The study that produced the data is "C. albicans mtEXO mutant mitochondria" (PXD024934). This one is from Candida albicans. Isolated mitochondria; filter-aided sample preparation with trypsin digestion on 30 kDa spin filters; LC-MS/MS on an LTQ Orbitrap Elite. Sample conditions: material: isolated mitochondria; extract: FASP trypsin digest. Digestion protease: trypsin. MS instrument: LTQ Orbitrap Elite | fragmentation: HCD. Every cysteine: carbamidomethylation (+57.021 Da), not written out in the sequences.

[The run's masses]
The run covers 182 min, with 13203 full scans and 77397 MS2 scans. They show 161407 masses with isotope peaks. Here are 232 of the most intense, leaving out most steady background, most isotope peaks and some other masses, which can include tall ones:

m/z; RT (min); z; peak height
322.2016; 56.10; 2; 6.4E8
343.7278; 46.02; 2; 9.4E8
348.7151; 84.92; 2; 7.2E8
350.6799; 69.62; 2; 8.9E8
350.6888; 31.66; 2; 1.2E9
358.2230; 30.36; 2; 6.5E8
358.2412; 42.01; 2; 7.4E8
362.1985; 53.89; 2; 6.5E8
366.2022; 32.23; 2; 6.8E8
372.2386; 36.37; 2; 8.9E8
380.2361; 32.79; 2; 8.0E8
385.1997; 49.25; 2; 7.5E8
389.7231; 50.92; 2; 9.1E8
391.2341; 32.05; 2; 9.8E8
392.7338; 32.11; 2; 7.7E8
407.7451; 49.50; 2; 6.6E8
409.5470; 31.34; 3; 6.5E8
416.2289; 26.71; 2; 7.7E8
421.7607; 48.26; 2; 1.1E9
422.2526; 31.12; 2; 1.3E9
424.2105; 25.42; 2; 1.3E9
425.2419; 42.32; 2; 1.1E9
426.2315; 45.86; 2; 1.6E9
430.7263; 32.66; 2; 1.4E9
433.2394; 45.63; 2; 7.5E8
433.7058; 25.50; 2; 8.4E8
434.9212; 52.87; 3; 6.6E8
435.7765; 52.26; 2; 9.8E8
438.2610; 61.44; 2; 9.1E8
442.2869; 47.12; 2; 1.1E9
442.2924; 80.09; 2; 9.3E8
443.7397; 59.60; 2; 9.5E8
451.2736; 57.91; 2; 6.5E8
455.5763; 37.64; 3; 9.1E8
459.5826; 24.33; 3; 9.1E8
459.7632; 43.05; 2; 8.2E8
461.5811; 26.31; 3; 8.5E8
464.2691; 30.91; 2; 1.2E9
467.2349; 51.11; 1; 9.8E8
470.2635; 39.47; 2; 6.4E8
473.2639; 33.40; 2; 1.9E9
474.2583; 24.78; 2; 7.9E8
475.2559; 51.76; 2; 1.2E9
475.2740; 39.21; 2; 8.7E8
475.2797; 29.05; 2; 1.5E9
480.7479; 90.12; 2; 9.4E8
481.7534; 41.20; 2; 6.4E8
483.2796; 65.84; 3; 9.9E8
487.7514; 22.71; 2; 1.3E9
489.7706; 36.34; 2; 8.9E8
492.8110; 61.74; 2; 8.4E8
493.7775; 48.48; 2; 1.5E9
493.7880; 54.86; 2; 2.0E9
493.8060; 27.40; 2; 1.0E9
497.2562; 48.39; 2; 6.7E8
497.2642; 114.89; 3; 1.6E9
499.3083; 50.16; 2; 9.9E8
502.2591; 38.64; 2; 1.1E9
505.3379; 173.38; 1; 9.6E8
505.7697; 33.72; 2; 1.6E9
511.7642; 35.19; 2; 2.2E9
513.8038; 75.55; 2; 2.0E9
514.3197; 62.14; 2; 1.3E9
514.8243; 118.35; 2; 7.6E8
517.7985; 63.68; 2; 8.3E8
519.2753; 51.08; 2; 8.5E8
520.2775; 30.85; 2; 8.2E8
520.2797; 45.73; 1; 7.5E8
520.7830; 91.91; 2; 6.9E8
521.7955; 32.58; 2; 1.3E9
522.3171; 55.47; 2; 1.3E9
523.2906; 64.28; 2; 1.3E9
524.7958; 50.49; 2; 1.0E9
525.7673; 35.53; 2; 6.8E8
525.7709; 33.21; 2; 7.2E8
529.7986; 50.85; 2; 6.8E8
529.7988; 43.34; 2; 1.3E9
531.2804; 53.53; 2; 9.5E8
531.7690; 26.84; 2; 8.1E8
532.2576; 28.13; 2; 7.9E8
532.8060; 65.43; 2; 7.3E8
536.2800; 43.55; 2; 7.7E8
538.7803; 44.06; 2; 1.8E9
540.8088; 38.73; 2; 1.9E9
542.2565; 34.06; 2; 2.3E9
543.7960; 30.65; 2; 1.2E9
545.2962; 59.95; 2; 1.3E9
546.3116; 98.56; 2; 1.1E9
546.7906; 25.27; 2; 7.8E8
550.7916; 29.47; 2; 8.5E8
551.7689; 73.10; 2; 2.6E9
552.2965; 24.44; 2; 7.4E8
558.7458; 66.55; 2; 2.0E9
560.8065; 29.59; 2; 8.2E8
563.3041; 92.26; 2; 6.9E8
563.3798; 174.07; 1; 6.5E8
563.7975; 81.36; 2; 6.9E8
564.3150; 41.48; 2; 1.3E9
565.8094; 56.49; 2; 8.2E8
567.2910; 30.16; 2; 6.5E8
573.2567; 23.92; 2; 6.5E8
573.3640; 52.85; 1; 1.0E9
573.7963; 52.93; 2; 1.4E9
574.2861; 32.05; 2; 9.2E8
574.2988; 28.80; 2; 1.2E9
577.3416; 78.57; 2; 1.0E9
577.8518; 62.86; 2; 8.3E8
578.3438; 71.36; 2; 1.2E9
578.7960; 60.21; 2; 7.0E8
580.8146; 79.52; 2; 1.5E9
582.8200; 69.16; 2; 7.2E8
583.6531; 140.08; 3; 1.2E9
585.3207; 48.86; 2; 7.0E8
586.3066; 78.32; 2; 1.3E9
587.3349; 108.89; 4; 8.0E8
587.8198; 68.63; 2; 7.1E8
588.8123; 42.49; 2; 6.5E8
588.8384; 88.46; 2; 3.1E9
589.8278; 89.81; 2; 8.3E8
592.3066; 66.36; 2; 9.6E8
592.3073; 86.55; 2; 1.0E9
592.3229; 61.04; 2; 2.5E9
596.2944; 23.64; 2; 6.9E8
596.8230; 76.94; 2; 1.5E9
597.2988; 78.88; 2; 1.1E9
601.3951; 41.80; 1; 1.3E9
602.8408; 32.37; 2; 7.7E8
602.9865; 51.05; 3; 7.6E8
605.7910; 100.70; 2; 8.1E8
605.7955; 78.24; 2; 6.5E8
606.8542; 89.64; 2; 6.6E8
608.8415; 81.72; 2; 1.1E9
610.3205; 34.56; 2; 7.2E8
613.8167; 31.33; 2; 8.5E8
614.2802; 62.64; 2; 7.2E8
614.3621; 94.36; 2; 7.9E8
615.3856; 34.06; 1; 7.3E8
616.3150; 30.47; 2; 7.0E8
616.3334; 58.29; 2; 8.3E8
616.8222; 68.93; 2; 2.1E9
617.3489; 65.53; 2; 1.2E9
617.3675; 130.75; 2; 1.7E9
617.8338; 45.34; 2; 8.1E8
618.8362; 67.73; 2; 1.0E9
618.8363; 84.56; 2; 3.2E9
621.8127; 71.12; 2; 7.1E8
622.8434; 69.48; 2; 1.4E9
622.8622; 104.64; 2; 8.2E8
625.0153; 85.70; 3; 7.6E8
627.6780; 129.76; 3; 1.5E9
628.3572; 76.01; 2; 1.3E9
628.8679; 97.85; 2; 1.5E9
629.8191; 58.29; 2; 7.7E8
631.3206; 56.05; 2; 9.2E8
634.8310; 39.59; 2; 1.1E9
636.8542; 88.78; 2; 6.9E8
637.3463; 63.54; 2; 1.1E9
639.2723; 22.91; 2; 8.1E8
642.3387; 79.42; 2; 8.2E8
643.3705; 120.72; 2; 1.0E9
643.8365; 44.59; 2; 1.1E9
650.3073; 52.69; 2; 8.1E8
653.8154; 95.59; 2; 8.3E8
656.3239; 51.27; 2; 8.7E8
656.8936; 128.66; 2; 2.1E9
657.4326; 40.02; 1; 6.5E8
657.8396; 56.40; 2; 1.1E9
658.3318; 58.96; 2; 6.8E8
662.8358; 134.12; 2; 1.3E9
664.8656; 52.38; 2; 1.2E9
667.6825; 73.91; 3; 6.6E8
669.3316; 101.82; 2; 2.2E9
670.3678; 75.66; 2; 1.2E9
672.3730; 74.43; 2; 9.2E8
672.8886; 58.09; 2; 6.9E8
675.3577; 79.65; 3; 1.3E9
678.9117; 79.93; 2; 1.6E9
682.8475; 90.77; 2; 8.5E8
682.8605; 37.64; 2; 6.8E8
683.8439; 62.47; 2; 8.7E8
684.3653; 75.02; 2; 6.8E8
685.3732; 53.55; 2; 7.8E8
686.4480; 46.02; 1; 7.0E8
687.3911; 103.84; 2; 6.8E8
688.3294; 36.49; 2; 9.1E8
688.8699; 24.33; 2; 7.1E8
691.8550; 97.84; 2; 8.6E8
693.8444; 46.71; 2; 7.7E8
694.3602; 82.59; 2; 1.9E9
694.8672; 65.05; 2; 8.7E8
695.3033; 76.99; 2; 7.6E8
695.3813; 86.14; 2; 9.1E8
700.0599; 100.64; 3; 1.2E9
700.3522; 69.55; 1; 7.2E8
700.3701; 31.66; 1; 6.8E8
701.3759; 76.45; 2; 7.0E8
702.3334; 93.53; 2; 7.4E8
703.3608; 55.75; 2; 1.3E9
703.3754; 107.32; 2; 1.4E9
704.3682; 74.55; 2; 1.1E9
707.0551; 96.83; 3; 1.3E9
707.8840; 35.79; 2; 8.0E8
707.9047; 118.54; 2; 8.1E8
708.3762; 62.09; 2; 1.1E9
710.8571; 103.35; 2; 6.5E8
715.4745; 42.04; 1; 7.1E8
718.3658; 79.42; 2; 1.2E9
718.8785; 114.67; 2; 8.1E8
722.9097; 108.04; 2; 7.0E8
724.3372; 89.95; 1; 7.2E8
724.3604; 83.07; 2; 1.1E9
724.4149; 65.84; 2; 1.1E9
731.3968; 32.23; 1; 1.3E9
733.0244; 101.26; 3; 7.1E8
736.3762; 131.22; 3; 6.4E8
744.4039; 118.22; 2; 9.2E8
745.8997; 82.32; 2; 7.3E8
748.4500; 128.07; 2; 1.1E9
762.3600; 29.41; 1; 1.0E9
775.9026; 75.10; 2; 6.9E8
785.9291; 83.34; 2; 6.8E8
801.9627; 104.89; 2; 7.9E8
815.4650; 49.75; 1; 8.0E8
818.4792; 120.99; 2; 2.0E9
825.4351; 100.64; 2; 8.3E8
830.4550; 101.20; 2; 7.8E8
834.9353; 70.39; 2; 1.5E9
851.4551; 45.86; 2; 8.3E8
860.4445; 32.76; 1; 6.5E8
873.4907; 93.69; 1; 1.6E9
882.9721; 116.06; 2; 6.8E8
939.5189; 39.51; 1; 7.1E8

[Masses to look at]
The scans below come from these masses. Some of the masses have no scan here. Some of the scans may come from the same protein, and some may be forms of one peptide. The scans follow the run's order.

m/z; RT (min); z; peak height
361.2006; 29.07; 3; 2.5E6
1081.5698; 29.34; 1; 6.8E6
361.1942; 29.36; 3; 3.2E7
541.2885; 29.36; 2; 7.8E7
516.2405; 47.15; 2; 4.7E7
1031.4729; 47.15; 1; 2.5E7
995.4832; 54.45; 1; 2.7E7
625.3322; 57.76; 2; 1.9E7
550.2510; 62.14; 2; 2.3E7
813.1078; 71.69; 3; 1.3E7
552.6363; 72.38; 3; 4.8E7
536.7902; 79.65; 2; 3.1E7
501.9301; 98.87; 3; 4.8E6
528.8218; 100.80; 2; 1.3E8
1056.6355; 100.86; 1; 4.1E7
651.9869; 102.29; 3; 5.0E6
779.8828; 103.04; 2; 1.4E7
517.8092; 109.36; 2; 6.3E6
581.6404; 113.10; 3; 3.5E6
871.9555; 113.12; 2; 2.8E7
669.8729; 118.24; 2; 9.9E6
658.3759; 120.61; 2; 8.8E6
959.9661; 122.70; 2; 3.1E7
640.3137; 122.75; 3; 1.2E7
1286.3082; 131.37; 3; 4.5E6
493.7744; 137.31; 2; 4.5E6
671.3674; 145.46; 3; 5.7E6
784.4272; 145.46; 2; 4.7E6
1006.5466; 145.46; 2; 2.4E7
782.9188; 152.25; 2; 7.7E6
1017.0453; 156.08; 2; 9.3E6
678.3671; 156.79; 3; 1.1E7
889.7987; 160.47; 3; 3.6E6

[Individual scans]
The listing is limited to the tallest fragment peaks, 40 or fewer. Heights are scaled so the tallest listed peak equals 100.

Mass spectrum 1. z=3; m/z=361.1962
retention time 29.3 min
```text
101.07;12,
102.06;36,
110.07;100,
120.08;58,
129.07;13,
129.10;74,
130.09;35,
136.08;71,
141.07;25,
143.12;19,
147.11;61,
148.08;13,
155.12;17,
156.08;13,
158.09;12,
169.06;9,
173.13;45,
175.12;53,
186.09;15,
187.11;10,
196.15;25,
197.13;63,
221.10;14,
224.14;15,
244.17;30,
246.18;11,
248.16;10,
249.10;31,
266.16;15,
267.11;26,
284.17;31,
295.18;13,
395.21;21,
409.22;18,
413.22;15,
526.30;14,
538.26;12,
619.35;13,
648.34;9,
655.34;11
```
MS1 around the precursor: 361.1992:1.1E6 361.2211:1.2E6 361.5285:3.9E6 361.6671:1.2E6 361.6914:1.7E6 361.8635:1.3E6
Best hit: QLANELEHK
Match confidence: confident
Protein: Uncharacterized protein (CAALFM_C106840CA, A0A1D8PDY0)
Annotation:
m/z 147.11: y1
m/z 284.17: y2
m/z 413.22: y3
m/z 526.30: y4
m/z 655.34: y5
m/z 129.10: y1-H2O
m/z 130.09: y1-NH3
m/z 266.16: y2-H2O
m/z 395.21: y3-H2O
m/z 224.14: b2-H2O
m/z 295.18: b3-H2O
m/z 409.22: b4-H2O
m/z 538.26: b5-H2O
m/z 101.07: a1
m/z 102.06: immonium E
m/z 110.07: immonium H

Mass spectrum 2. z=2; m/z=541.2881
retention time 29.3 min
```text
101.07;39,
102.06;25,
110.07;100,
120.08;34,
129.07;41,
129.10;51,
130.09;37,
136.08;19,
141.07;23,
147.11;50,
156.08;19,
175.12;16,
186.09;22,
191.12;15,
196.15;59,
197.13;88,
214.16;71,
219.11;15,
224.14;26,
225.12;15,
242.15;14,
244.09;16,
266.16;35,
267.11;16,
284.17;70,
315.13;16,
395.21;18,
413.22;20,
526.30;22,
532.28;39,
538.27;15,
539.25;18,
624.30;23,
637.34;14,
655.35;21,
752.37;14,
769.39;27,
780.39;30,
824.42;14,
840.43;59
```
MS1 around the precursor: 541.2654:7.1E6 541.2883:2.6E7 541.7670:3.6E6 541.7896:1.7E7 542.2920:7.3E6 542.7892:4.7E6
Same neutral mass as scan 1, at another charge and at about the same time. Shared peaks include scan 1's y1, y2, y3, y4 and y5.
Best hit: QLANELEHK
Match confidence: confident
Protein: Uncharacterized protein (CAALFM_C106840CA, A0A1D8PDY0)
Annotation:
m/z 147.11: y1
m/z 284.17: y2
m/z 413.22: y3
m/z 526.30: y4
m/z 655.35: y5
m/z 769.39: y6
m/z 840.43: y7
m/z 242.15: b2
m/z 129.10: y1-H2O
m/z 130.09: y1-NH3
m/z 266.16: y2-H2O
m/z 395.21: y3-H2O
m/z 637.34: y5-H2O
m/z 752.37: y6-NH3
m/z 224.14: b2-H2O
m/z 225.12: b2-NH3
m/z 538.27: b5-H2O
m/z 539.25: b5-NH3
m/z 780.39: b7-H2O
m/z 101.07: a1
m/z 214.16: a2
m/z 532.28: p-H2O++
m/z 186.09: int AN
m/z 244.09: int NE
m/z 267.11: int EH
m/z 315.13: int ANE
m/z 102.06: immonium E
m/z 110.07: immonium H

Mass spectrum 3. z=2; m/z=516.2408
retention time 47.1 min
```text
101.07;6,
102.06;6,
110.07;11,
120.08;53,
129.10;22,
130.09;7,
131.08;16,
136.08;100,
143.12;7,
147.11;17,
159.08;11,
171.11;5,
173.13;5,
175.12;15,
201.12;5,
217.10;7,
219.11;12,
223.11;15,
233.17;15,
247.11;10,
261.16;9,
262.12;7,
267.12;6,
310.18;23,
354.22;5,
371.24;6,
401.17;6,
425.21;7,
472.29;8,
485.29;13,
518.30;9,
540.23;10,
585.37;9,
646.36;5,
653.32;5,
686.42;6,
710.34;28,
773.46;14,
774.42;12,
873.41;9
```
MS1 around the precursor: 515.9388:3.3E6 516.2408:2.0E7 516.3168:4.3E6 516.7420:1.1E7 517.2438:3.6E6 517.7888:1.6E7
Best hit: ASYGIDDYK
Match confidence: confident
Protein: Slp2p (SLP2, A0A1D8PIA6)
Annotation:
m/z 147.11: y1
m/z 310.18: y2
m/z 425.21: y3
m/z 540.23: y4
m/z 653.32: y5
m/z 710.34: y6
m/z 873.41: y7
m/z 159.08: b2
m/z 129.10: y1-H2O
m/z 130.09: y1-NH3
m/z 131.08: a2
m/z 143.12: int GI-CO
m/z 171.11: int GI
m/z 401.17: int GIDD
m/z 136.08: immonium Y

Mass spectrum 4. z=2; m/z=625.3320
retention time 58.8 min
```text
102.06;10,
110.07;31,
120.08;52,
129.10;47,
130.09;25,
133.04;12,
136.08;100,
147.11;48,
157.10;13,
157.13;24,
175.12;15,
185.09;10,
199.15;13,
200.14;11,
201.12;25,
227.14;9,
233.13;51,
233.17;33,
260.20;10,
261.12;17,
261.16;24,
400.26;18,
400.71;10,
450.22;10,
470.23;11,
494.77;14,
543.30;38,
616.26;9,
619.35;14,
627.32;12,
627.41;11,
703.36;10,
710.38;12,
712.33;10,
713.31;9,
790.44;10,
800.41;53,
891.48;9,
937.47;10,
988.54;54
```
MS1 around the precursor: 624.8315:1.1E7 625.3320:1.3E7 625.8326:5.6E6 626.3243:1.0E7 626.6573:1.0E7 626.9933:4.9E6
Best hit: YPPTSTNDLIK at M+1
Match confidence: fairly confident
Protein: Small ribosomal subunit protein mS23 (RSM25, Q5AQ57)
Annotation:
m/z 147.11: y1
m/z 260.20: y2
m/z 790.44: y7
m/z 891.48: y8
m/z 988.54: y9
m/z 494.77: y9++
m/z 543.30: y10++
m/z 261.12: b2
m/z 129.10: y1-H2O
m/z 130.09: y1-NH3
m/z 233.13: a2
m/z 616.26: int PTSTND
m/z 136.08: immonium Y

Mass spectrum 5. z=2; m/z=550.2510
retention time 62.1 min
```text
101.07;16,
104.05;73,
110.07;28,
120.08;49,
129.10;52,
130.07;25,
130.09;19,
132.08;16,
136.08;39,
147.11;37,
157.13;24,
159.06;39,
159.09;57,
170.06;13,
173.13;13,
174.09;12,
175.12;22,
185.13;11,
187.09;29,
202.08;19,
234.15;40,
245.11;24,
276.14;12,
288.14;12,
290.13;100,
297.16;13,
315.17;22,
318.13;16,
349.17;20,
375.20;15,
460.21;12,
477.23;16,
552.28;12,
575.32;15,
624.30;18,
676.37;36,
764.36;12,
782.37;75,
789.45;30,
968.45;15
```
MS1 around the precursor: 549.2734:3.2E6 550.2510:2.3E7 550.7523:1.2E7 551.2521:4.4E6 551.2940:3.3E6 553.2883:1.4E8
Best hit: MWGTFQDSK
Match confidence: confident
Protein: cAMP-dependent protein kinase (TPK2, A0A1D8PHU1)
Annotation:
m/z 147.11: y1
m/z 234.15: y2
m/z 349.17: y3
m/z 477.23: y4
m/z 624.30: y5
m/z 782.37: y7
m/z 968.45: y8
m/z 318.13: b2
m/z 129.10: y1-H2O
m/z 130.09: y1-NH3
m/z 460.21: y4-NH3
m/z 764.36: y7-H2O
m/z 290.13: a2
m/z 276.14: int FQ
m/z 101.07: immonium Q
m/z 104.05: immonium M
m/z 120.08: immonium F
m/z 159.09: immonium W

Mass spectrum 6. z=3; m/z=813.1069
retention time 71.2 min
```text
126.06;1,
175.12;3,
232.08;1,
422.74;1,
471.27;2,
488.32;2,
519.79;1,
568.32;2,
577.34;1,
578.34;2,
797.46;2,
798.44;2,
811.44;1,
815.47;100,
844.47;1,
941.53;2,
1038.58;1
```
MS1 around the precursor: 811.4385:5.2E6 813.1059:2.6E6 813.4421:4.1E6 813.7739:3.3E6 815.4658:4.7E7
Best hit: LLSSTTPTTPTTTPPPPPPPSPPR
Match confidence: tentative
Protein: Slp2p (SLP2, A0A1D8PIA6), if the peptide is right
Annotation:
m/z 175.12: y1
m/z 844.47: y8
m/z 422.74: y8++
m/z 941.53: y9
m/z 471.27: y9++
m/z 1038.58: y10
m/z 519.79: y10++
m/z 568.32: y11++

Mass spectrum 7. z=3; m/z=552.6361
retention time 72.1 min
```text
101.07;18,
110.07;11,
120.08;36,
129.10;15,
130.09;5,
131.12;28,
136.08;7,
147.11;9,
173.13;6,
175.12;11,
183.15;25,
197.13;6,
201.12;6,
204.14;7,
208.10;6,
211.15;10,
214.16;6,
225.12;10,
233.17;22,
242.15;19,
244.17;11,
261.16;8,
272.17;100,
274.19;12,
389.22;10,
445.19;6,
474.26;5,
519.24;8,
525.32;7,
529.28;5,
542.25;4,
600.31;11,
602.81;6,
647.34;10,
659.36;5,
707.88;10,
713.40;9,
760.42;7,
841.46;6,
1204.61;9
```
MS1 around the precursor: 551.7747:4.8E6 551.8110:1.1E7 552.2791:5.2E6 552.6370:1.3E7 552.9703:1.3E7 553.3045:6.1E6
Best hit: LQPLSDEIIKGEEGK
Match confidence: confident
Protein: Uncharacterized protein (CAALFM_C106840CA, A0A1D8PDY0)
Annotation:
m/z 147.11: y1
m/z 204.14: y2
m/z 519.24: y5
m/z 647.34: y6
m/z 760.42: y7
m/z 1204.61: y11
m/z 602.81: y11++
m/z 707.88: y13++
m/z 242.15: b2
m/z 129.10: y1-H2O
m/z 130.09: y1-NH3
m/z 445.19: y4-NH3
m/z 225.12: b2-NH3
m/z 214.16: a2
m/z 542.25: int PLSDE
m/z 101.07: immonium Q

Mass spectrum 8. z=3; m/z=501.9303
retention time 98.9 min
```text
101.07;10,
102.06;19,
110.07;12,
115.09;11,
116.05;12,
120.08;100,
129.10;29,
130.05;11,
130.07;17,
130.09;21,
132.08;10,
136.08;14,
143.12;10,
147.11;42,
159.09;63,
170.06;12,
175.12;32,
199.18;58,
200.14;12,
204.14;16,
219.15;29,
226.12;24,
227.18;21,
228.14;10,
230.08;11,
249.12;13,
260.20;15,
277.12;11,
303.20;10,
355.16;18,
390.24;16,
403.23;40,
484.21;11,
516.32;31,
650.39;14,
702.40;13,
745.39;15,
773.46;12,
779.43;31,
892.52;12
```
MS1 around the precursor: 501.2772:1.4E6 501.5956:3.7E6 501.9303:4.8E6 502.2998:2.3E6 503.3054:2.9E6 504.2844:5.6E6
Best hit: FVPQEEAWIVER at M+1
Match confidence: leaning
Protein: Slp2p (SLP2, A0A1D8PIA6), if the peptide is right
Annotation:
m/z 175.12: y1
m/z 403.23: y3
m/z 516.32: y4
m/z 702.40: y5
m/z 219.15: a2
m/z 355.16: int PQE
m/z 484.21: int PQEE
m/z 101.07: immonium Q
m/z 102.06: immonium E
m/z 120.08: immonium F
m/z 159.09: immonium W

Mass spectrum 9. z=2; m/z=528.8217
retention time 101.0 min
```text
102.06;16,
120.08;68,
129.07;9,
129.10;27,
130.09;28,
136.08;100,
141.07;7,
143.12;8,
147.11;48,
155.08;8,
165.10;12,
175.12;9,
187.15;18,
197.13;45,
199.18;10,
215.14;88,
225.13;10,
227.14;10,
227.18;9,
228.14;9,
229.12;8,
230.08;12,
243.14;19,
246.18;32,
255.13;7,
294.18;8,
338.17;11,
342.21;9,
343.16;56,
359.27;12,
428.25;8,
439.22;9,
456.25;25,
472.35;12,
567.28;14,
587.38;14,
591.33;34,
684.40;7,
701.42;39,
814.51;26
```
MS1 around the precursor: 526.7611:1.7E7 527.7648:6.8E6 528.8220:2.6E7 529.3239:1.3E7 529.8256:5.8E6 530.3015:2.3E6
Best hit: ELLNDLIVK
Match confidence: confident
Protein: Slp2p (SLP2, A0A1D8PIA6)
Annotation:
m/z 147.11: y1
m/z 246.18: y2
m/z 359.27: y3
m/z 472.35: y4
m/z 587.38: y5
m/z 701.42: y6
m/z 814.51: y7
m/z 243.14: b2
m/z 129.10: y1-H2O
m/z 130.09: y1-NH3
m/z 684.40: y6-NH3
m/z 225.13: b2-H2O
m/z 567.28: b5-H2O
m/z 102.06: a1
m/z 215.14: a2
m/z 199.18: int LL-CO
m/z 227.18: int LL
m/z 228.14: int LN
m/z 229.12: int DL
m/z 230.08: int ND
m/z 342.21: int DLI
m/z 343.16: int LND
m/z 456.25: int LLND

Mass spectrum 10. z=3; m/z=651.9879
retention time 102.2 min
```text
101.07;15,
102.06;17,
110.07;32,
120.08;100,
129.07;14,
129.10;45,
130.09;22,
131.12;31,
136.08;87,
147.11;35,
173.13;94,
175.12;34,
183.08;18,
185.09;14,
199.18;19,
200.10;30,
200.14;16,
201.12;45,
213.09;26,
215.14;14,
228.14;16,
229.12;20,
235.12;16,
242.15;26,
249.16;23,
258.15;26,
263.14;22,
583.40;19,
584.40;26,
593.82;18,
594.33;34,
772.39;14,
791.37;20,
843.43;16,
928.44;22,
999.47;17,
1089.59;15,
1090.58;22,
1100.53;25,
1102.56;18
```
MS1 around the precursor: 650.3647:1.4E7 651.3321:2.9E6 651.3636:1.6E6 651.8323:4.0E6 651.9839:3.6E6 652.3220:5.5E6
Best hit: LQNLEDELAHNEEMLR
Match confidence: fairly confident
Protein: Fmp27p (CAALFM_C405590WA, A0A1D8PMC0)
Annotation:
m/z 175.12: y1
m/z 791.37: y6
m/z 928.44: y7
m/z 999.47: y8
m/z 242.15: b2
m/z 101.07: immonium Q
m/z 102.06: immonium E
m/z 110.07: immonium H

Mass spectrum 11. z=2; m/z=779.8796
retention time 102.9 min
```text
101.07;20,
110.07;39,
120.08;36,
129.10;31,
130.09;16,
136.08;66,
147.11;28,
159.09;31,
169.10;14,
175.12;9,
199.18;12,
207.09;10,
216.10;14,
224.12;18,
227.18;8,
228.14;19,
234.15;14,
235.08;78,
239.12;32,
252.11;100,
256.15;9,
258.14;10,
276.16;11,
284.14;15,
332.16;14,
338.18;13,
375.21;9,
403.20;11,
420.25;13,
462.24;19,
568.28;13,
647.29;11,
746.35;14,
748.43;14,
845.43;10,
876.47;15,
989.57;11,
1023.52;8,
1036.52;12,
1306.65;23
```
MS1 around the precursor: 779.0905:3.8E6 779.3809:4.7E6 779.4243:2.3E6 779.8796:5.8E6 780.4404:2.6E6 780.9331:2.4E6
Best hit: NHPWFSEVVWEK at M+1
Match confidence: fairly confident
Protein: cAMP-dependent protein kinase (TPK2, A0A1D8PHU1)
Annotation:
m/z 147.11: y1
m/z 276.16: y2
m/z 462.24: y3
m/z 1023.52: y8
m/z 1306.65: y10
m/z 252.11: b2
m/z 129.10: y1-H2O
m/z 130.09: y1-NH3
m/z 258.14: y2-H2O
m/z 235.08: b2-NH3
m/z 224.12: a2
m/z 256.15: int PW-CO
m/z 284.14: int PW
m/z 647.29: int PWFSE
m/z 746.35: int PWFSEV
m/z 110.07: immonium H
m/z 120.08: immonium F
m/z 159.09: immonium W

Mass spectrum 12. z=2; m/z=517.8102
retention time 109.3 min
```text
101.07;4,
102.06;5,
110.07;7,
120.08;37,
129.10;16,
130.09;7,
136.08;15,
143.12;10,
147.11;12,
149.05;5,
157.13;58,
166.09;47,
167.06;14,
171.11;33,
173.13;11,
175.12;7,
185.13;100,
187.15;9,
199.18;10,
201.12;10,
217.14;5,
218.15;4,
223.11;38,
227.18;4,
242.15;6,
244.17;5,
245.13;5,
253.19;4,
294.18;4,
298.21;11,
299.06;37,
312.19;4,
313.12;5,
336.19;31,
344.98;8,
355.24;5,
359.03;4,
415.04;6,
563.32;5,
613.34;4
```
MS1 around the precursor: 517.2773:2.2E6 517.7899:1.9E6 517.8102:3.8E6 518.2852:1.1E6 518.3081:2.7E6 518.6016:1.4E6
Best hit: ILPFFATPK at M+1
Match confidence: tentative
Protein: Fmp27p (CAALFM_C405590WA, A0A1D8PMC0), if the peptide is right
Annotation:
m/z 147.11: y1
m/z 244.17: y2
m/z 563.32: y5
m/z 227.18: b2
m/z 129.10: y1-H2O
m/z 130.09: y1-NH3
m/z 199.18: a2
m/z 120.08: immonium F

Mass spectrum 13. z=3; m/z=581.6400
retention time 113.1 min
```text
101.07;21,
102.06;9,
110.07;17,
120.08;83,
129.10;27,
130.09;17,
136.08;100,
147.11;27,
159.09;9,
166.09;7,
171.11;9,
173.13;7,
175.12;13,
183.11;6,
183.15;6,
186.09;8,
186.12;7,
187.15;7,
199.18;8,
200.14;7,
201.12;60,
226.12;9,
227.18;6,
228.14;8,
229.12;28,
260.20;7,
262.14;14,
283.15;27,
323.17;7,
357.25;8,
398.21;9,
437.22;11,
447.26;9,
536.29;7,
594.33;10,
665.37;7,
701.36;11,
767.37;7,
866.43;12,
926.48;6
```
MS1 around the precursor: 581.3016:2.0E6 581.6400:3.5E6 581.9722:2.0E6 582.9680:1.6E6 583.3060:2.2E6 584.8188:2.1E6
Best hit: DIIPPQNVVDNYIDK
Match confidence: fairly confident
Protein: Slp2p (SLP2, A0A1D8PIA6)
Annotation:
m/z 147.11: y1
m/z 262.14: y2
m/z 767.37: y6
m/z 866.43: y7
m/z 701.36: y12++
m/z 229.12: b2
m/z 129.10: y1-H2O
m/z 130.09: y1-NH3
m/z 201.12: a2
m/z 199.18: int II-CO
m/z 226.12: int PQ
m/z 227.18: int II
m/z 323.17: int PPQ
m/z 437.22: int PPQN
m/z 536.29: int PPQNV
m/z 101.07: immonium Q
m/z 136.08: immonium Y

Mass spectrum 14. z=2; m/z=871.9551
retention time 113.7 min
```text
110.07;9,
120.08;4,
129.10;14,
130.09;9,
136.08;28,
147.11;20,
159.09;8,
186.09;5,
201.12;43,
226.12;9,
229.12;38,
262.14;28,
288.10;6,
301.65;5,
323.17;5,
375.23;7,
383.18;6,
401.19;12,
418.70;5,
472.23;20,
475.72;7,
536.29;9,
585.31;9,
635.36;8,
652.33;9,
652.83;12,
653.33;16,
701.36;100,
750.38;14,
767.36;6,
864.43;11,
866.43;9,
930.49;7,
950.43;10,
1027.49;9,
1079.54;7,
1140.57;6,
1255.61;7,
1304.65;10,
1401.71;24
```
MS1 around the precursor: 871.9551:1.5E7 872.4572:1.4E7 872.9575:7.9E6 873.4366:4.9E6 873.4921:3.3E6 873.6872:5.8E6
The same neutral mass as scan 13, in a different charge state. Recurring here: that scan's b2, y1, y2, y6, y7 and y12++.
Best hit: DIIPPQNVVDNYIDK
Match confidence: confident
Protein: Slp2p (SLP2, A0A1D8PIA6)
Annotation:
m/z 147.11: y1
m/z 262.14: y2
m/z 375.23: y3
m/z 652.33: y5
m/z 767.36: y6
m/z 866.43: y7
m/z 1079.54: y9
m/z 1304.65: y11
m/z 652.83: y11++
m/z 1401.71: y12
m/z 701.36: y12++
m/z 229.12: b2
m/z 129.10: y1-H2O
m/z 130.09: y1-NH3
m/z 201.12: a2
m/z 226.12: int PQ
m/z 323.17: int PPQ
m/z 536.29: int PPQNV
m/z 635.36: int PPQNVV
m/z 653.33: int PQNVVD
m/z 136.08: immonium Y

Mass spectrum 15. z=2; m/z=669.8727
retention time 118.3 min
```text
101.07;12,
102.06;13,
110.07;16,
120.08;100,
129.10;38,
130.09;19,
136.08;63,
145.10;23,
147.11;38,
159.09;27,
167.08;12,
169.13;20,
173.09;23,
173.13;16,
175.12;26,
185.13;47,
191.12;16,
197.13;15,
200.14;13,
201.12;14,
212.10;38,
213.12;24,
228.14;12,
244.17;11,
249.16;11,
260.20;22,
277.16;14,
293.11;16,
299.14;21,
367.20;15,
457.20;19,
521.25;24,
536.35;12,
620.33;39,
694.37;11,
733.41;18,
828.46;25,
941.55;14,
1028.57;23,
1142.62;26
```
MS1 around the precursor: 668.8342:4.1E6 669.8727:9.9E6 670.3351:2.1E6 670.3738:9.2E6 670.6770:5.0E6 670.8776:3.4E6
Best hit: VPNSLYEYLLK
Match confidence: confident
Protein: Fmp27p (CAALFM_C405590WA, A0A1D8PMC0)
Annotation:
m/z 147.11: y1
m/z 260.20: y2
m/z 536.35: y4
m/z 828.46: y6
m/z 941.55: y7
m/z 1028.57: y8
m/z 1142.62: y9
m/z 197.13: b2
m/z 129.10: y1-H2O
m/z 130.09: y1-NH3
m/z 169.13: a2
m/z 299.14: int PNS
m/z 102.06: immonium E
m/z 136.08: immonium Y

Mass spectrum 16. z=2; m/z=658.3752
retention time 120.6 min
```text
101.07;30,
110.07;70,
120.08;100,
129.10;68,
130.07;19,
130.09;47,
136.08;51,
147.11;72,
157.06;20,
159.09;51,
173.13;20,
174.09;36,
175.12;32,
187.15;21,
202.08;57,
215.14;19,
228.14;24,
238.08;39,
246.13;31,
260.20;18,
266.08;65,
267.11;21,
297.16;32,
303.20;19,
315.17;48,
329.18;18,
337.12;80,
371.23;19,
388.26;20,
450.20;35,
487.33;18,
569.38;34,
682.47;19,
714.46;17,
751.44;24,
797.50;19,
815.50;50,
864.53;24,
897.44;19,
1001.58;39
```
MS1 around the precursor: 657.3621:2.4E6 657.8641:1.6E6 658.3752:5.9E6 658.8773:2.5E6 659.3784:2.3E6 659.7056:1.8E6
Best hit: NSLWTNLVQIK
Match confidence: confident
Protein: Major facilitator superfamily (MFS) profile domain-containing protein (CAALFM_C106510CA, Q5AAP8)
Annotation:
m/z 147.11: y1
m/z 260.20: y2
m/z 388.26: y3
m/z 487.33: y4
m/z 714.46: y6
m/z 815.50: y7
m/z 1001.58: y8
m/z 202.08: b2
m/z 315.17: b3
m/z 129.10: y1-H2O
m/z 130.09: y1-NH3
m/z 371.23: y3-NH3
m/z 797.50: y7-H2O
m/z 297.16: b3-H2O
m/z 174.09: a2
m/z 329.18: int TNL
m/z 101.07: immonium Q
m/z 159.09: immonium W

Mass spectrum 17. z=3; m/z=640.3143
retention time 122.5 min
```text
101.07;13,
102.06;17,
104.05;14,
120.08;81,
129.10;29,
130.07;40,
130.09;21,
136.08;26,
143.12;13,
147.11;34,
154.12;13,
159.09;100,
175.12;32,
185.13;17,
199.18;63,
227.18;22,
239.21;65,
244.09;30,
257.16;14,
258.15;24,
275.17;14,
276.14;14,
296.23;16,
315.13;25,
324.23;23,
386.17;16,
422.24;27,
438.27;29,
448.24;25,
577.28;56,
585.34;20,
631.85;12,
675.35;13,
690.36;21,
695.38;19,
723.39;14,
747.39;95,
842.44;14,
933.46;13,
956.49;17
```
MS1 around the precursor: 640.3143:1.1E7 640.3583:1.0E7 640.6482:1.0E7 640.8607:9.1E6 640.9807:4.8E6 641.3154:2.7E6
Best hit: IINEAAMENWGIECIR
Match confidence: fairly confident
Protein: Slp2p (SLP2, A0A1D8PIA6)
Annotation:
m/z 175.12: y1
m/z 448.24: y3
m/z 577.28: y4
m/z 690.36: y5
m/z 747.39: y6
m/z 933.46: y7
m/z 227.18: b2
m/z 199.18: a2
m/z 315.13: int NEA
m/z 386.17: int NEAA
m/z 102.06: immonium E
m/z 104.05: immonium M
m/z 159.09: immonium W

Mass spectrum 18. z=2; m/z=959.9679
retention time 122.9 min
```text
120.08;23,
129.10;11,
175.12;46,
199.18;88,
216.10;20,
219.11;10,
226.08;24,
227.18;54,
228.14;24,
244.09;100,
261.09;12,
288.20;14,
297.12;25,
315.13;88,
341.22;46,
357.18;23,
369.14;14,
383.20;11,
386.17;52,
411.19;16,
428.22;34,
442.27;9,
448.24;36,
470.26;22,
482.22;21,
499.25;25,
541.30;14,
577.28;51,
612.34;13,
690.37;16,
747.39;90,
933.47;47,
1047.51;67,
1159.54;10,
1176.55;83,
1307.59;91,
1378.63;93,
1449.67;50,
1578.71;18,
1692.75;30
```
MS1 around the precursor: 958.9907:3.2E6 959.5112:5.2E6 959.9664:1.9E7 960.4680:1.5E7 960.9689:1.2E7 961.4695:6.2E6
The same neutral mass as scan 17, at another charge and at about the same time. The peaks in common include scan 17's b2, y1, y3, y4, y5, y6 and y7.
Best hit: IINEAAMENWGIECIR
Match confidence: confident
Protein: Slp2p (SLP2, A0A1D8PIA6)
Annotation:
m/z 175.12: y1
m/z 288.20: y2
m/z 448.24: y3
m/z 577.28: y4
m/z 690.37: y5
m/z 747.39: y6
m/z 933.47: y7
m/z 1047.51: y8
m/z 1176.55: y9
m/z 1307.59: y10
m/z 1378.63: y11
m/z 1449.67: y12
m/z 1578.71: y13
m/z 1692.75: y14
m/z 227.18: b2
m/z 341.22: b3
m/z 470.26: b4
m/z 541.30: b5
m/z 612.34: b6
m/z 1159.54: y9-NH3
m/z 199.18: a2
m/z 442.27: a4
m/z 216.10: int NE-CO
m/z 226.08: int NE-H2O
m/z 228.14: int IN
m/z 244.09: int NE
m/z 261.09: int ME
m/z 297.12: int NEA-H2O
m/z 315.13: int NEA
m/z 357.18: int INE
m/z 386.17: int NEAA
m/z 428.22: int INEA

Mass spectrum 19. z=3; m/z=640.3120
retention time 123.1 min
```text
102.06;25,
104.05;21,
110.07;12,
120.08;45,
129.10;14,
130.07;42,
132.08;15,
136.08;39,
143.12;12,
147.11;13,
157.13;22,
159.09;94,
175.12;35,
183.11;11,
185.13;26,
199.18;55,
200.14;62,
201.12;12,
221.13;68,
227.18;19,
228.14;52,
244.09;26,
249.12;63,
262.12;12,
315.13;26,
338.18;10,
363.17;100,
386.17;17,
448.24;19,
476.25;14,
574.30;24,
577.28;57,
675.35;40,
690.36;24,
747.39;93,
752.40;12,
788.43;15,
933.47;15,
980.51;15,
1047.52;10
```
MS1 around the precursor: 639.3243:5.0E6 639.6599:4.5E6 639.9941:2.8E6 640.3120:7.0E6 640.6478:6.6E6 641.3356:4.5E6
The same precursor as scan 17. Recurring here: that scan's b2, y1, y3, y4, y5, y6 and y7.
Best hit: IINEAAMENWGIECIR
Match confidence: confident
Protein: Slp2p (SLP2, A0A1D8PIA6)
Annotation:
m/z 175.12: y1
m/z 448.24: y3
m/z 577.28: y4
m/z 690.36: y5
m/z 747.39: y6
m/z 933.47: y7
m/z 1047.52: y8
m/z 227.18: b2
m/z 199.18: a2
m/z 315.13: int NEA
m/z 386.17: int NEAA
m/z 102.06: immonium E
m/z 104.05: immonium M
m/z 159.09: immonium W

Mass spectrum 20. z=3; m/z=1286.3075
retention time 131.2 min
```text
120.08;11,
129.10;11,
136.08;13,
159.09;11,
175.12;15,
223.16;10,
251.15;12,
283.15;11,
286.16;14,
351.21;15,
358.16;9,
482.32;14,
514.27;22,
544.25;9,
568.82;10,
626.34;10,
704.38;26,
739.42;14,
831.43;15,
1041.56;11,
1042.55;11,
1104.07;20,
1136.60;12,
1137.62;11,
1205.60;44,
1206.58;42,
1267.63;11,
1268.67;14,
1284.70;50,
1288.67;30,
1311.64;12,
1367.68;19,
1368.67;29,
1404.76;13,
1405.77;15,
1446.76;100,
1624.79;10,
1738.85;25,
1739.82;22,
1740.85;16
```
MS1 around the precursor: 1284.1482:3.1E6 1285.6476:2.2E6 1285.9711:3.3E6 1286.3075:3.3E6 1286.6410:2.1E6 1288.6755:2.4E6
Best hit: no confident match

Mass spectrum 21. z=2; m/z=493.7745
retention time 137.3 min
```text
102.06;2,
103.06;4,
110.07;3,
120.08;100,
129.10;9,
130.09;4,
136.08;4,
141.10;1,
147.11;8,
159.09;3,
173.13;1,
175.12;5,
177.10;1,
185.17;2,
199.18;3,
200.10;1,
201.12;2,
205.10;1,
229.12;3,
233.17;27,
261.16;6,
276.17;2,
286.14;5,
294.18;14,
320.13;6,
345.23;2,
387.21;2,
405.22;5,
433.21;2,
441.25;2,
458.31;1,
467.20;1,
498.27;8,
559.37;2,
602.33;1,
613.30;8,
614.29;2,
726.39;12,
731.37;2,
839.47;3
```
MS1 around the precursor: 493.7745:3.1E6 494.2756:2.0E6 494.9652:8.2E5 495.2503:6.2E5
Best hit: FLIDGFFK
Match confidence: confident
Protein: Acyl-coenzyme A oxidase (POX1, A0A1D8PQ67)
Annotation:
m/z 147.11: y1
m/z 294.18: y2
m/z 441.25: y3
m/z 498.27: y4
m/z 613.30: y5
m/z 726.39: y6
m/z 839.47: y7
m/z 261.16: b2
m/z 129.10: y1-H2O
m/z 130.09: y1-NH3
m/z 276.17: y2-H2O
m/z 233.17: a2
m/z 177.10: int GF-CO
m/z 201.12: int ID-CO
m/z 205.10: int GF
m/z 229.12: int ID
m/z 286.14: int IDG
m/z 320.13: int DGF
m/z 433.21: int IDGF
m/z 467.20: int DGFF
m/z 120.08: immonium F

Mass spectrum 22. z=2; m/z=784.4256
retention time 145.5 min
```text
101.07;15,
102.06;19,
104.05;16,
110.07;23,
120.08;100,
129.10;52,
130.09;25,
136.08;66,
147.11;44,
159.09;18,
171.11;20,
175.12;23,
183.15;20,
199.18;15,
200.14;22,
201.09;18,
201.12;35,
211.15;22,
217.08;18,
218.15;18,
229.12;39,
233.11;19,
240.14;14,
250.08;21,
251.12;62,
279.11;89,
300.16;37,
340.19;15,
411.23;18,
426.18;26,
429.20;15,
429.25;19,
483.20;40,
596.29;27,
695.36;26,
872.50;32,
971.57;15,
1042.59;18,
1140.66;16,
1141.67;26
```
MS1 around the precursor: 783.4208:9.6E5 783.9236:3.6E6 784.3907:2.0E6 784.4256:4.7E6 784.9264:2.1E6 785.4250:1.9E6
Best hit: no confident match

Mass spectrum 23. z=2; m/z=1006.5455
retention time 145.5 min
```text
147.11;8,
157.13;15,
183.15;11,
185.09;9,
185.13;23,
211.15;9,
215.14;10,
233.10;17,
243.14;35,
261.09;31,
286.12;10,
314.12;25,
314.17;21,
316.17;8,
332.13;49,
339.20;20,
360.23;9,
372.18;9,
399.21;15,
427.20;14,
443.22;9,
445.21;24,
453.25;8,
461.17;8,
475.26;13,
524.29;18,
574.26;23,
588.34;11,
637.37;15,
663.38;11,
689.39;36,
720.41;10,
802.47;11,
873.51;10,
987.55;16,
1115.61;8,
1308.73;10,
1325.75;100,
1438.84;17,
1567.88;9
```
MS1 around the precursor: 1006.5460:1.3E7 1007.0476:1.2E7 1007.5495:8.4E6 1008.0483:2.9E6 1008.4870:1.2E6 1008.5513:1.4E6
Best hit: EMALELPLQNAITLDNVK
Match confidence: confident
Protein: Slp2p (SLP2, A0A1D8PIA6)
Annotation:
m/z 147.11: y1
m/z 360.23: y3
m/z 475.26: y4
m/z 588.34: y5
m/z 689.39: y6
m/z 802.47: y7
m/z 873.51: y8
m/z 987.55: y9
m/z 1115.61: y10
m/z 1325.75: y12
m/z 663.38: y12++
m/z 1438.84: y13
m/z 1567.88: y14
m/z 261.09: b2
m/z 332.13: b3
m/z 445.21: b4
m/z 574.26: b5
m/z 1308.73: y12-NH3
m/z 314.12: b3-H2O
m/z 427.20: b4-H2O
m/z 233.10: a2
m/z 157.13: int AL-CO
m/z 183.15: int LP-CO
m/z 185.13: int AL
m/z 211.15: int LP
m/z 215.14: int IT
m/z 243.14: int LE
m/z 314.17: int ALE
m/z 316.17: int MAL
m/z 339.20: int PLQ
m/z 453.25: int PLQN
m/z 524.29: int PLQNA
m/z 637.37: int PLQNAI

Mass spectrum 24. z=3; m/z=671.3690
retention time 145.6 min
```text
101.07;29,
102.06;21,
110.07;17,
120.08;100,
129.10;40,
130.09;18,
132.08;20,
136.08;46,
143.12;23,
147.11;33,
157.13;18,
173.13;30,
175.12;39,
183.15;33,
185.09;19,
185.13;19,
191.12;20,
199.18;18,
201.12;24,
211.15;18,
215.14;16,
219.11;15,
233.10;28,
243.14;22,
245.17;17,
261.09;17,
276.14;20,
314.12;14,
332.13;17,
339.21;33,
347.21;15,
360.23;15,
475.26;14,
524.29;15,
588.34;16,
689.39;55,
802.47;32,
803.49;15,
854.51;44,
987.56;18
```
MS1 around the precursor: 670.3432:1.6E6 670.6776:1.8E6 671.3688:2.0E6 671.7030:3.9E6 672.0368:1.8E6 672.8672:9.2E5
The same neutral mass as scan 23, at another charge and at about the same time. The peaks in common include scan 23's b3, y1, y3, y4, y5, y6, y7 and y9.
Best hit: EMALELPLQNAITLDNVK
Match confidence: confident
Protein: Slp2p (SLP2, A0A1D8PIA6)
Annotation:
m/z 147.11: y1
m/z 360.23: y3
m/z 475.26: y4
m/z 588.34: y5
m/z 689.39: y6
m/z 802.47: y7
m/z 987.56: y9
m/z 261.09: b2
m/z 332.13: b3
m/z 129.10: y1-H2O
m/z 130.09: y1-NH3
m/z 314.12: b3-H2O
m/z 102.06: a1
m/z 233.10: a2
m/z 339.21: int PLQ
m/z 524.29: int PLQNA
m/z 101.07: immonium Q

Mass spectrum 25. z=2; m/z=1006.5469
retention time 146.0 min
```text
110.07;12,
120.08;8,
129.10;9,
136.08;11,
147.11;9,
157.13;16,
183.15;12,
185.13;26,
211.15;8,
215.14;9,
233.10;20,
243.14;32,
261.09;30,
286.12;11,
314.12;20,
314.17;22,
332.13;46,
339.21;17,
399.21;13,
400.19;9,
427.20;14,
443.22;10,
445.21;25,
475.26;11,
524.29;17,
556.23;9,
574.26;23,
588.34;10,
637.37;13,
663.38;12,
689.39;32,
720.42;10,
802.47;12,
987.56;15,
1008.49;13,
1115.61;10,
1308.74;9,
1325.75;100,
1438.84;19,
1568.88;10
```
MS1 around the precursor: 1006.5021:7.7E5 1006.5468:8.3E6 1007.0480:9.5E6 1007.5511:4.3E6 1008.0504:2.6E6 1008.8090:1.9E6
The same precursor as scan 23. The peaks in common include scan 23's y5, y6, y7, y9, y10, y12, y12++ and y13.
Best hit: EMALELPLQNAITLDNVK
Match confidence: confident
Protein: Slp2p (SLP2, A0A1D8PIA6)
Annotation:
m/z 147.11: y1
m/z 475.26: y4
m/z 588.34: y5
m/z 689.39: y6
m/z 802.47: y7
m/z 987.56: y9
m/z 1115.61: y10
m/z 1325.75: y12
m/z 663.38: y12++
m/z 1438.84: y13
m/z 261.09: b2
m/z 332.13: b3
m/z 445.21: b4
m/z 574.26: b5
m/z 129.10: y1-H2O
m/z 1308.74: y12-NH3
m/z 314.12: b3-H2O
m/z 427.20: b4-H2O
m/z 233.10: a2
m/z 157.13: int AL-CO
m/z 183.15: int LP-CO
m/z 185.13: int AL
m/z 211.15: int LP
m/z 215.14: int IT
m/z 243.14: int LE
m/z 314.17: int ALE
m/z 339.21: int PLQ
m/z 524.29: int PLQNA
m/z 637.37: int PLQNAI

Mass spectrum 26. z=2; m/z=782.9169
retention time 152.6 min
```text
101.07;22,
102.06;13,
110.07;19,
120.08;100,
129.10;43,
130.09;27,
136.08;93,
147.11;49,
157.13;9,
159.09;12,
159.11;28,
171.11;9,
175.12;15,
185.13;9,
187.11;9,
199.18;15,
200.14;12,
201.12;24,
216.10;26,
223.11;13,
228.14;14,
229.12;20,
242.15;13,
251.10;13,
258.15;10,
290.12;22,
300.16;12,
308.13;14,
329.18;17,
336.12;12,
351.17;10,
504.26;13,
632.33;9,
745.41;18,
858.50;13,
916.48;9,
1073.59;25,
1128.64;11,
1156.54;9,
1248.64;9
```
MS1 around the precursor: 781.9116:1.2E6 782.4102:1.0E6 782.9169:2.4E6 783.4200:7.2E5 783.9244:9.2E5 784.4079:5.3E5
Best hit: YSGALSQILQDLEK
Match confidence: confident
Protein: Predicted GPI-anchored protein 45 (PGA45, Q5AA33)
Annotation:
m/z 147.11: y1
m/z 504.26: y4
m/z 632.33: y5
m/z 745.41: y6
m/z 858.50: y7
m/z 1073.59: y9
m/z 251.10: b2
m/z 308.13: b3
m/z 129.10: y1-H2O
m/z 130.09: y1-NH3
m/z 258.15: y2-H2O
m/z 290.12: b3-H2O
m/z 916.48: b9-NH3
m/z 223.11: a2
m/z 157.13: int AL-CO
m/z 185.13: int AL
m/z 201.12: int LS
m/z 216.10: int SQ
m/z 229.12: int DL
m/z 242.15: int QI
m/z 329.18: int LSQ
m/z 101.07: immonium Q
m/z 102.06: immonium E
m/z 136.08: immonium Y

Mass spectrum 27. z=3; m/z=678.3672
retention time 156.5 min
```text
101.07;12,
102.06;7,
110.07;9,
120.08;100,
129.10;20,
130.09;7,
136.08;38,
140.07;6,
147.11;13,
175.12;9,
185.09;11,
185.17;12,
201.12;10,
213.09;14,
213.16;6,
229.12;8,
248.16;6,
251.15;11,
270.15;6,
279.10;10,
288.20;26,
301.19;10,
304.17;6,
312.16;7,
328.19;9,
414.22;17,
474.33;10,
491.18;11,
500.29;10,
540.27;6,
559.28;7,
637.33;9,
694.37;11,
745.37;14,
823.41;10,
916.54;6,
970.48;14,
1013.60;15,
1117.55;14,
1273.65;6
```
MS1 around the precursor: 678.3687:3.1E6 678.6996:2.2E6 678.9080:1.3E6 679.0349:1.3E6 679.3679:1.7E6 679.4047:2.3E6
Best hit: IHYPSFFQPDVIDLLTK
Match confidence: confident
Protein: cAMP-dependent protein kinase (TPK2, A0A1D8PHU1)
Annotation:
m/z 147.11: y1
m/z 248.16: y2
m/z 474.33: y4
m/z 916.54: y8
m/z 1013.60: y9
m/z 251.15: b2
m/z 414.22: b3
m/z 745.37: b6
m/z 1117.55: b9
m/z 559.28: b9++
m/z 129.10: y1-H2O
m/z 130.09: y1-NH3
m/z 185.09: int PS
m/z 185.17: int VI-CO
m/z 201.12: int ID-CO
m/z 213.09: int PD
m/z 213.16: int VI
m/z 229.12: int ID
m/z 312.16: int PDV
m/z 328.19: int DVI
m/z 540.27: int PDVID
m/z 101.07: immonium Q
m/z 110.07: immonium H
m/z 120.08: immonium F
m/z 136.08: immonium Y

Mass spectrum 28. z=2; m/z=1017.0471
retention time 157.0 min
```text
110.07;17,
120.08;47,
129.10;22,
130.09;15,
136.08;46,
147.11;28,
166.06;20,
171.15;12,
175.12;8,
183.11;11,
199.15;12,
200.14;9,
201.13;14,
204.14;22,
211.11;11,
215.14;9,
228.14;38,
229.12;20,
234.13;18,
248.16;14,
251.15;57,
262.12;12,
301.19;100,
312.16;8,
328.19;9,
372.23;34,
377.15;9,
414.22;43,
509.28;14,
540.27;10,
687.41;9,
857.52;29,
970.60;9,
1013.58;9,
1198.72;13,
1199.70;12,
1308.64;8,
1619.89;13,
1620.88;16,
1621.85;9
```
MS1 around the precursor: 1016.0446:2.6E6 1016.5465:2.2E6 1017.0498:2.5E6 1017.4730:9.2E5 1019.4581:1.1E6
The same neutral mass as scan 27, at another charge and at about the same time. Shared peaks include scan 27's b2, b3, y1 and y2.
Best hit: IHYPSFFQPDVIDLLTK
Match confidence: fairly confident
Protein: cAMP-dependent protein kinase (TPK2, A0A1D8PHU1)
Annotation:
m/z 147.11: y1
m/z 248.16: y2
m/z 1619.89: y14
m/z 251.15: b2
m/z 414.22: b3
m/z 129.10: y1-H2O
m/z 130.09: y1-NH3
m/z 312.16: int PDV
m/z 328.19: int DVI
m/z 540.27: int PDVID
m/z 110.07: immonium H
m/z 120.08: immonium F
m/z 136.08: immonium Y
m/z 1620.88: y14 13C
Another precursor seems to contribute: INFDDEVDLIGLTTLAPGK, 2+, precursor 1016.04. Ions: y2 204.14, b2 228.14, y3 301.19, y4 372.23, y7 687.41, y9 857.52, y10 970.60

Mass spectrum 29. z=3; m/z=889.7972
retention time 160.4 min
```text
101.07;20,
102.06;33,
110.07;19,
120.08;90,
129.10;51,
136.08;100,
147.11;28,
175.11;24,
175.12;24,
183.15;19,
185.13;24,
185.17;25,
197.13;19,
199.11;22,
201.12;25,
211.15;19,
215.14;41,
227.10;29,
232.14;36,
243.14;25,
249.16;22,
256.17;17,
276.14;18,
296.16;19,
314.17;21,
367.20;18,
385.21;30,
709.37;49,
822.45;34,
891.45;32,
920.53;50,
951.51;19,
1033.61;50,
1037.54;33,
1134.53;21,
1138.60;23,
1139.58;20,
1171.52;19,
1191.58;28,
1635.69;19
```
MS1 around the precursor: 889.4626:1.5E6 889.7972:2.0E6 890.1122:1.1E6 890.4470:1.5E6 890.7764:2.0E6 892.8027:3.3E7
Best hit: EIAALVGSLLSGDSSQTSQLSNYLGR at M+1
Match confidence: fairly confident
Protein: Predicted GPI-anchored protein 45 (PGA45, Q5AA33)
Annotation:
m/z 175.12: y1
m/z 232.14: y2
m/z 709.37: y6
m/z 822.45: y7
m/z 1037.54: y9
m/z 1138.60: y10
m/z 243.14: b2
m/z 314.17: b3
m/z 385.21: b4
m/z 296.16: b3-H2O
m/z 367.20: b4-H2O
m/z 102.06: a1
m/z 215.14: a2
m/z 256.17: int IAA
m/z 101.07: immonium Q
m/z 136.08: immonium Y

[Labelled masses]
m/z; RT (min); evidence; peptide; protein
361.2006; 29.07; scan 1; QLANELEHK; Uncharacterized protein (A0A1D8PDY0)
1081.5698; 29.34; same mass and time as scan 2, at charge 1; QLANELEHK; Uncharacterized protein (A0A1D8PDY0)
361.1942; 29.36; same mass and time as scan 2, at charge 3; QLANELEHK; Uncharacterized protein (A0A1D8PDY0)
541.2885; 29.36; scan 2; QLANELEHK; Uncharacterized protein (A0A1D8PDY0)
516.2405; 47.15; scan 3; ASYGIDDYK; SLP2
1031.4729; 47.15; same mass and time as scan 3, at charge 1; ASYGIDDYK; SLP2
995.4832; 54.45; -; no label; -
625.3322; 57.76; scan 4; YPPTSTNDLIK at M+1; RSM25
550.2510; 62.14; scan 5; MWGTFQDSK; TPK2
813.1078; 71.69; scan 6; LLSSTTPTTPTTTPPPPPPPSPPR (uncertain); SLP2, if the peptide is right
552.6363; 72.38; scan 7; LQPLSDEIIKGEEGK; Uncharacterized protein (A0A1D8PDY0)
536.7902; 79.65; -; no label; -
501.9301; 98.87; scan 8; FVPQEEAWIVER at M+1 (uncertain); SLP2, if the peptide is right
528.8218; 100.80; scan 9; ELLNDLIVK; SLP2
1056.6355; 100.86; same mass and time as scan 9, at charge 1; ELLNDLIVK; SLP2
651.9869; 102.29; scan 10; LQNLEDELAHNEEMLR; Fmp27p (A0A1D8PMC0)
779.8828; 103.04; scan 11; NHPWFSEVVWEK at M+1; TPK2
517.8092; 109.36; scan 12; ILPFFATPK at M+1 (uncertain); Fmp27p (A0A1D8PMC0), if the peptide is right
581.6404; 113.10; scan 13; DIIPPQNVVDNYIDK; SLP2
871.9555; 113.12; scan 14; DIIPPQNVVDNYIDK; SLP2
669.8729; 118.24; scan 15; VPNSLYEYLLK; Fmp27p (A0A1D8PMC0)
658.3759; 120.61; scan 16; NSLWTNLVQIK; Major facilitator superfamily (MFS) profile domain-containing protein (Q5AAP8)
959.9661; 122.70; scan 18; IINEAAMENWGIECIR; SLP2
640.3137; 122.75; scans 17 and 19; IINEAAMENWGIECIR; SLP2
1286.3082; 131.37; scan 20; no label; -
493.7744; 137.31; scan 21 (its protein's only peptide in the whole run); FLIDGFFK; POX1 (rests on one peptide)
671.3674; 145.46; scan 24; EMALELPLQNAITLDNVK; SLP2
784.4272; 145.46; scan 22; no label; -
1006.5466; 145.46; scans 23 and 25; EMALELPLQNAITLDNVK; SLP2
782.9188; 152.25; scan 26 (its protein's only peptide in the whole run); YSGALSQILQDLEK; PGA45 (rests on one peptide)
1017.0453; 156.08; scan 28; IHYPSFFQPDVIDLLTK; TPK2
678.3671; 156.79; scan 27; IHYPSFFQPDVIDLLTK; TPK2
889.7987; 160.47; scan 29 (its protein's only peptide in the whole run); EIAALVGSLLSGDSSQTSQLSNYLGR at M+1; PGA45 (rests on one peptide)

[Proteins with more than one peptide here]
- Scans 1, 2 and 7: 2 peptides of Uncharacterized protein (CAALFM_C106840CA, A0A1D8PDY0). These scans cover residues 56-64 and 76-90 of its 97 residues.
- Scans 3, 9, 13, 14, 17, 18, 19, 23, 24 and 25: 5 peptides of Slp2p (SLP2, A0A1D8PIA6). These scans cover residues 144-161, 178-186, 214-238 and 243-257 of its 263 residues. Scans 6 and 8 may belong here too.
- Scans 5, 11, 27 and 28: 3 peptides of cAMP-dependent protein kinase (TPK2, A0A1D8PHU1). These scans cover residues 166-174, 315-331 and 353-364 of its 413 residues.
- Scans 10 and 15: 2 peptides of Fmp27p (CAALFM_C405590WA, A0A1D8PMC0). These scans cover residues 116-126 and 1817-1832 of its 2735 residues. Scan 12 may belong here too.
- Scans 26 and 29: 2 peptides of Predicted GPI-anchored protein 45 (PGA45, Q5AA33). These scans cover residues 326-365 of its 463 residues.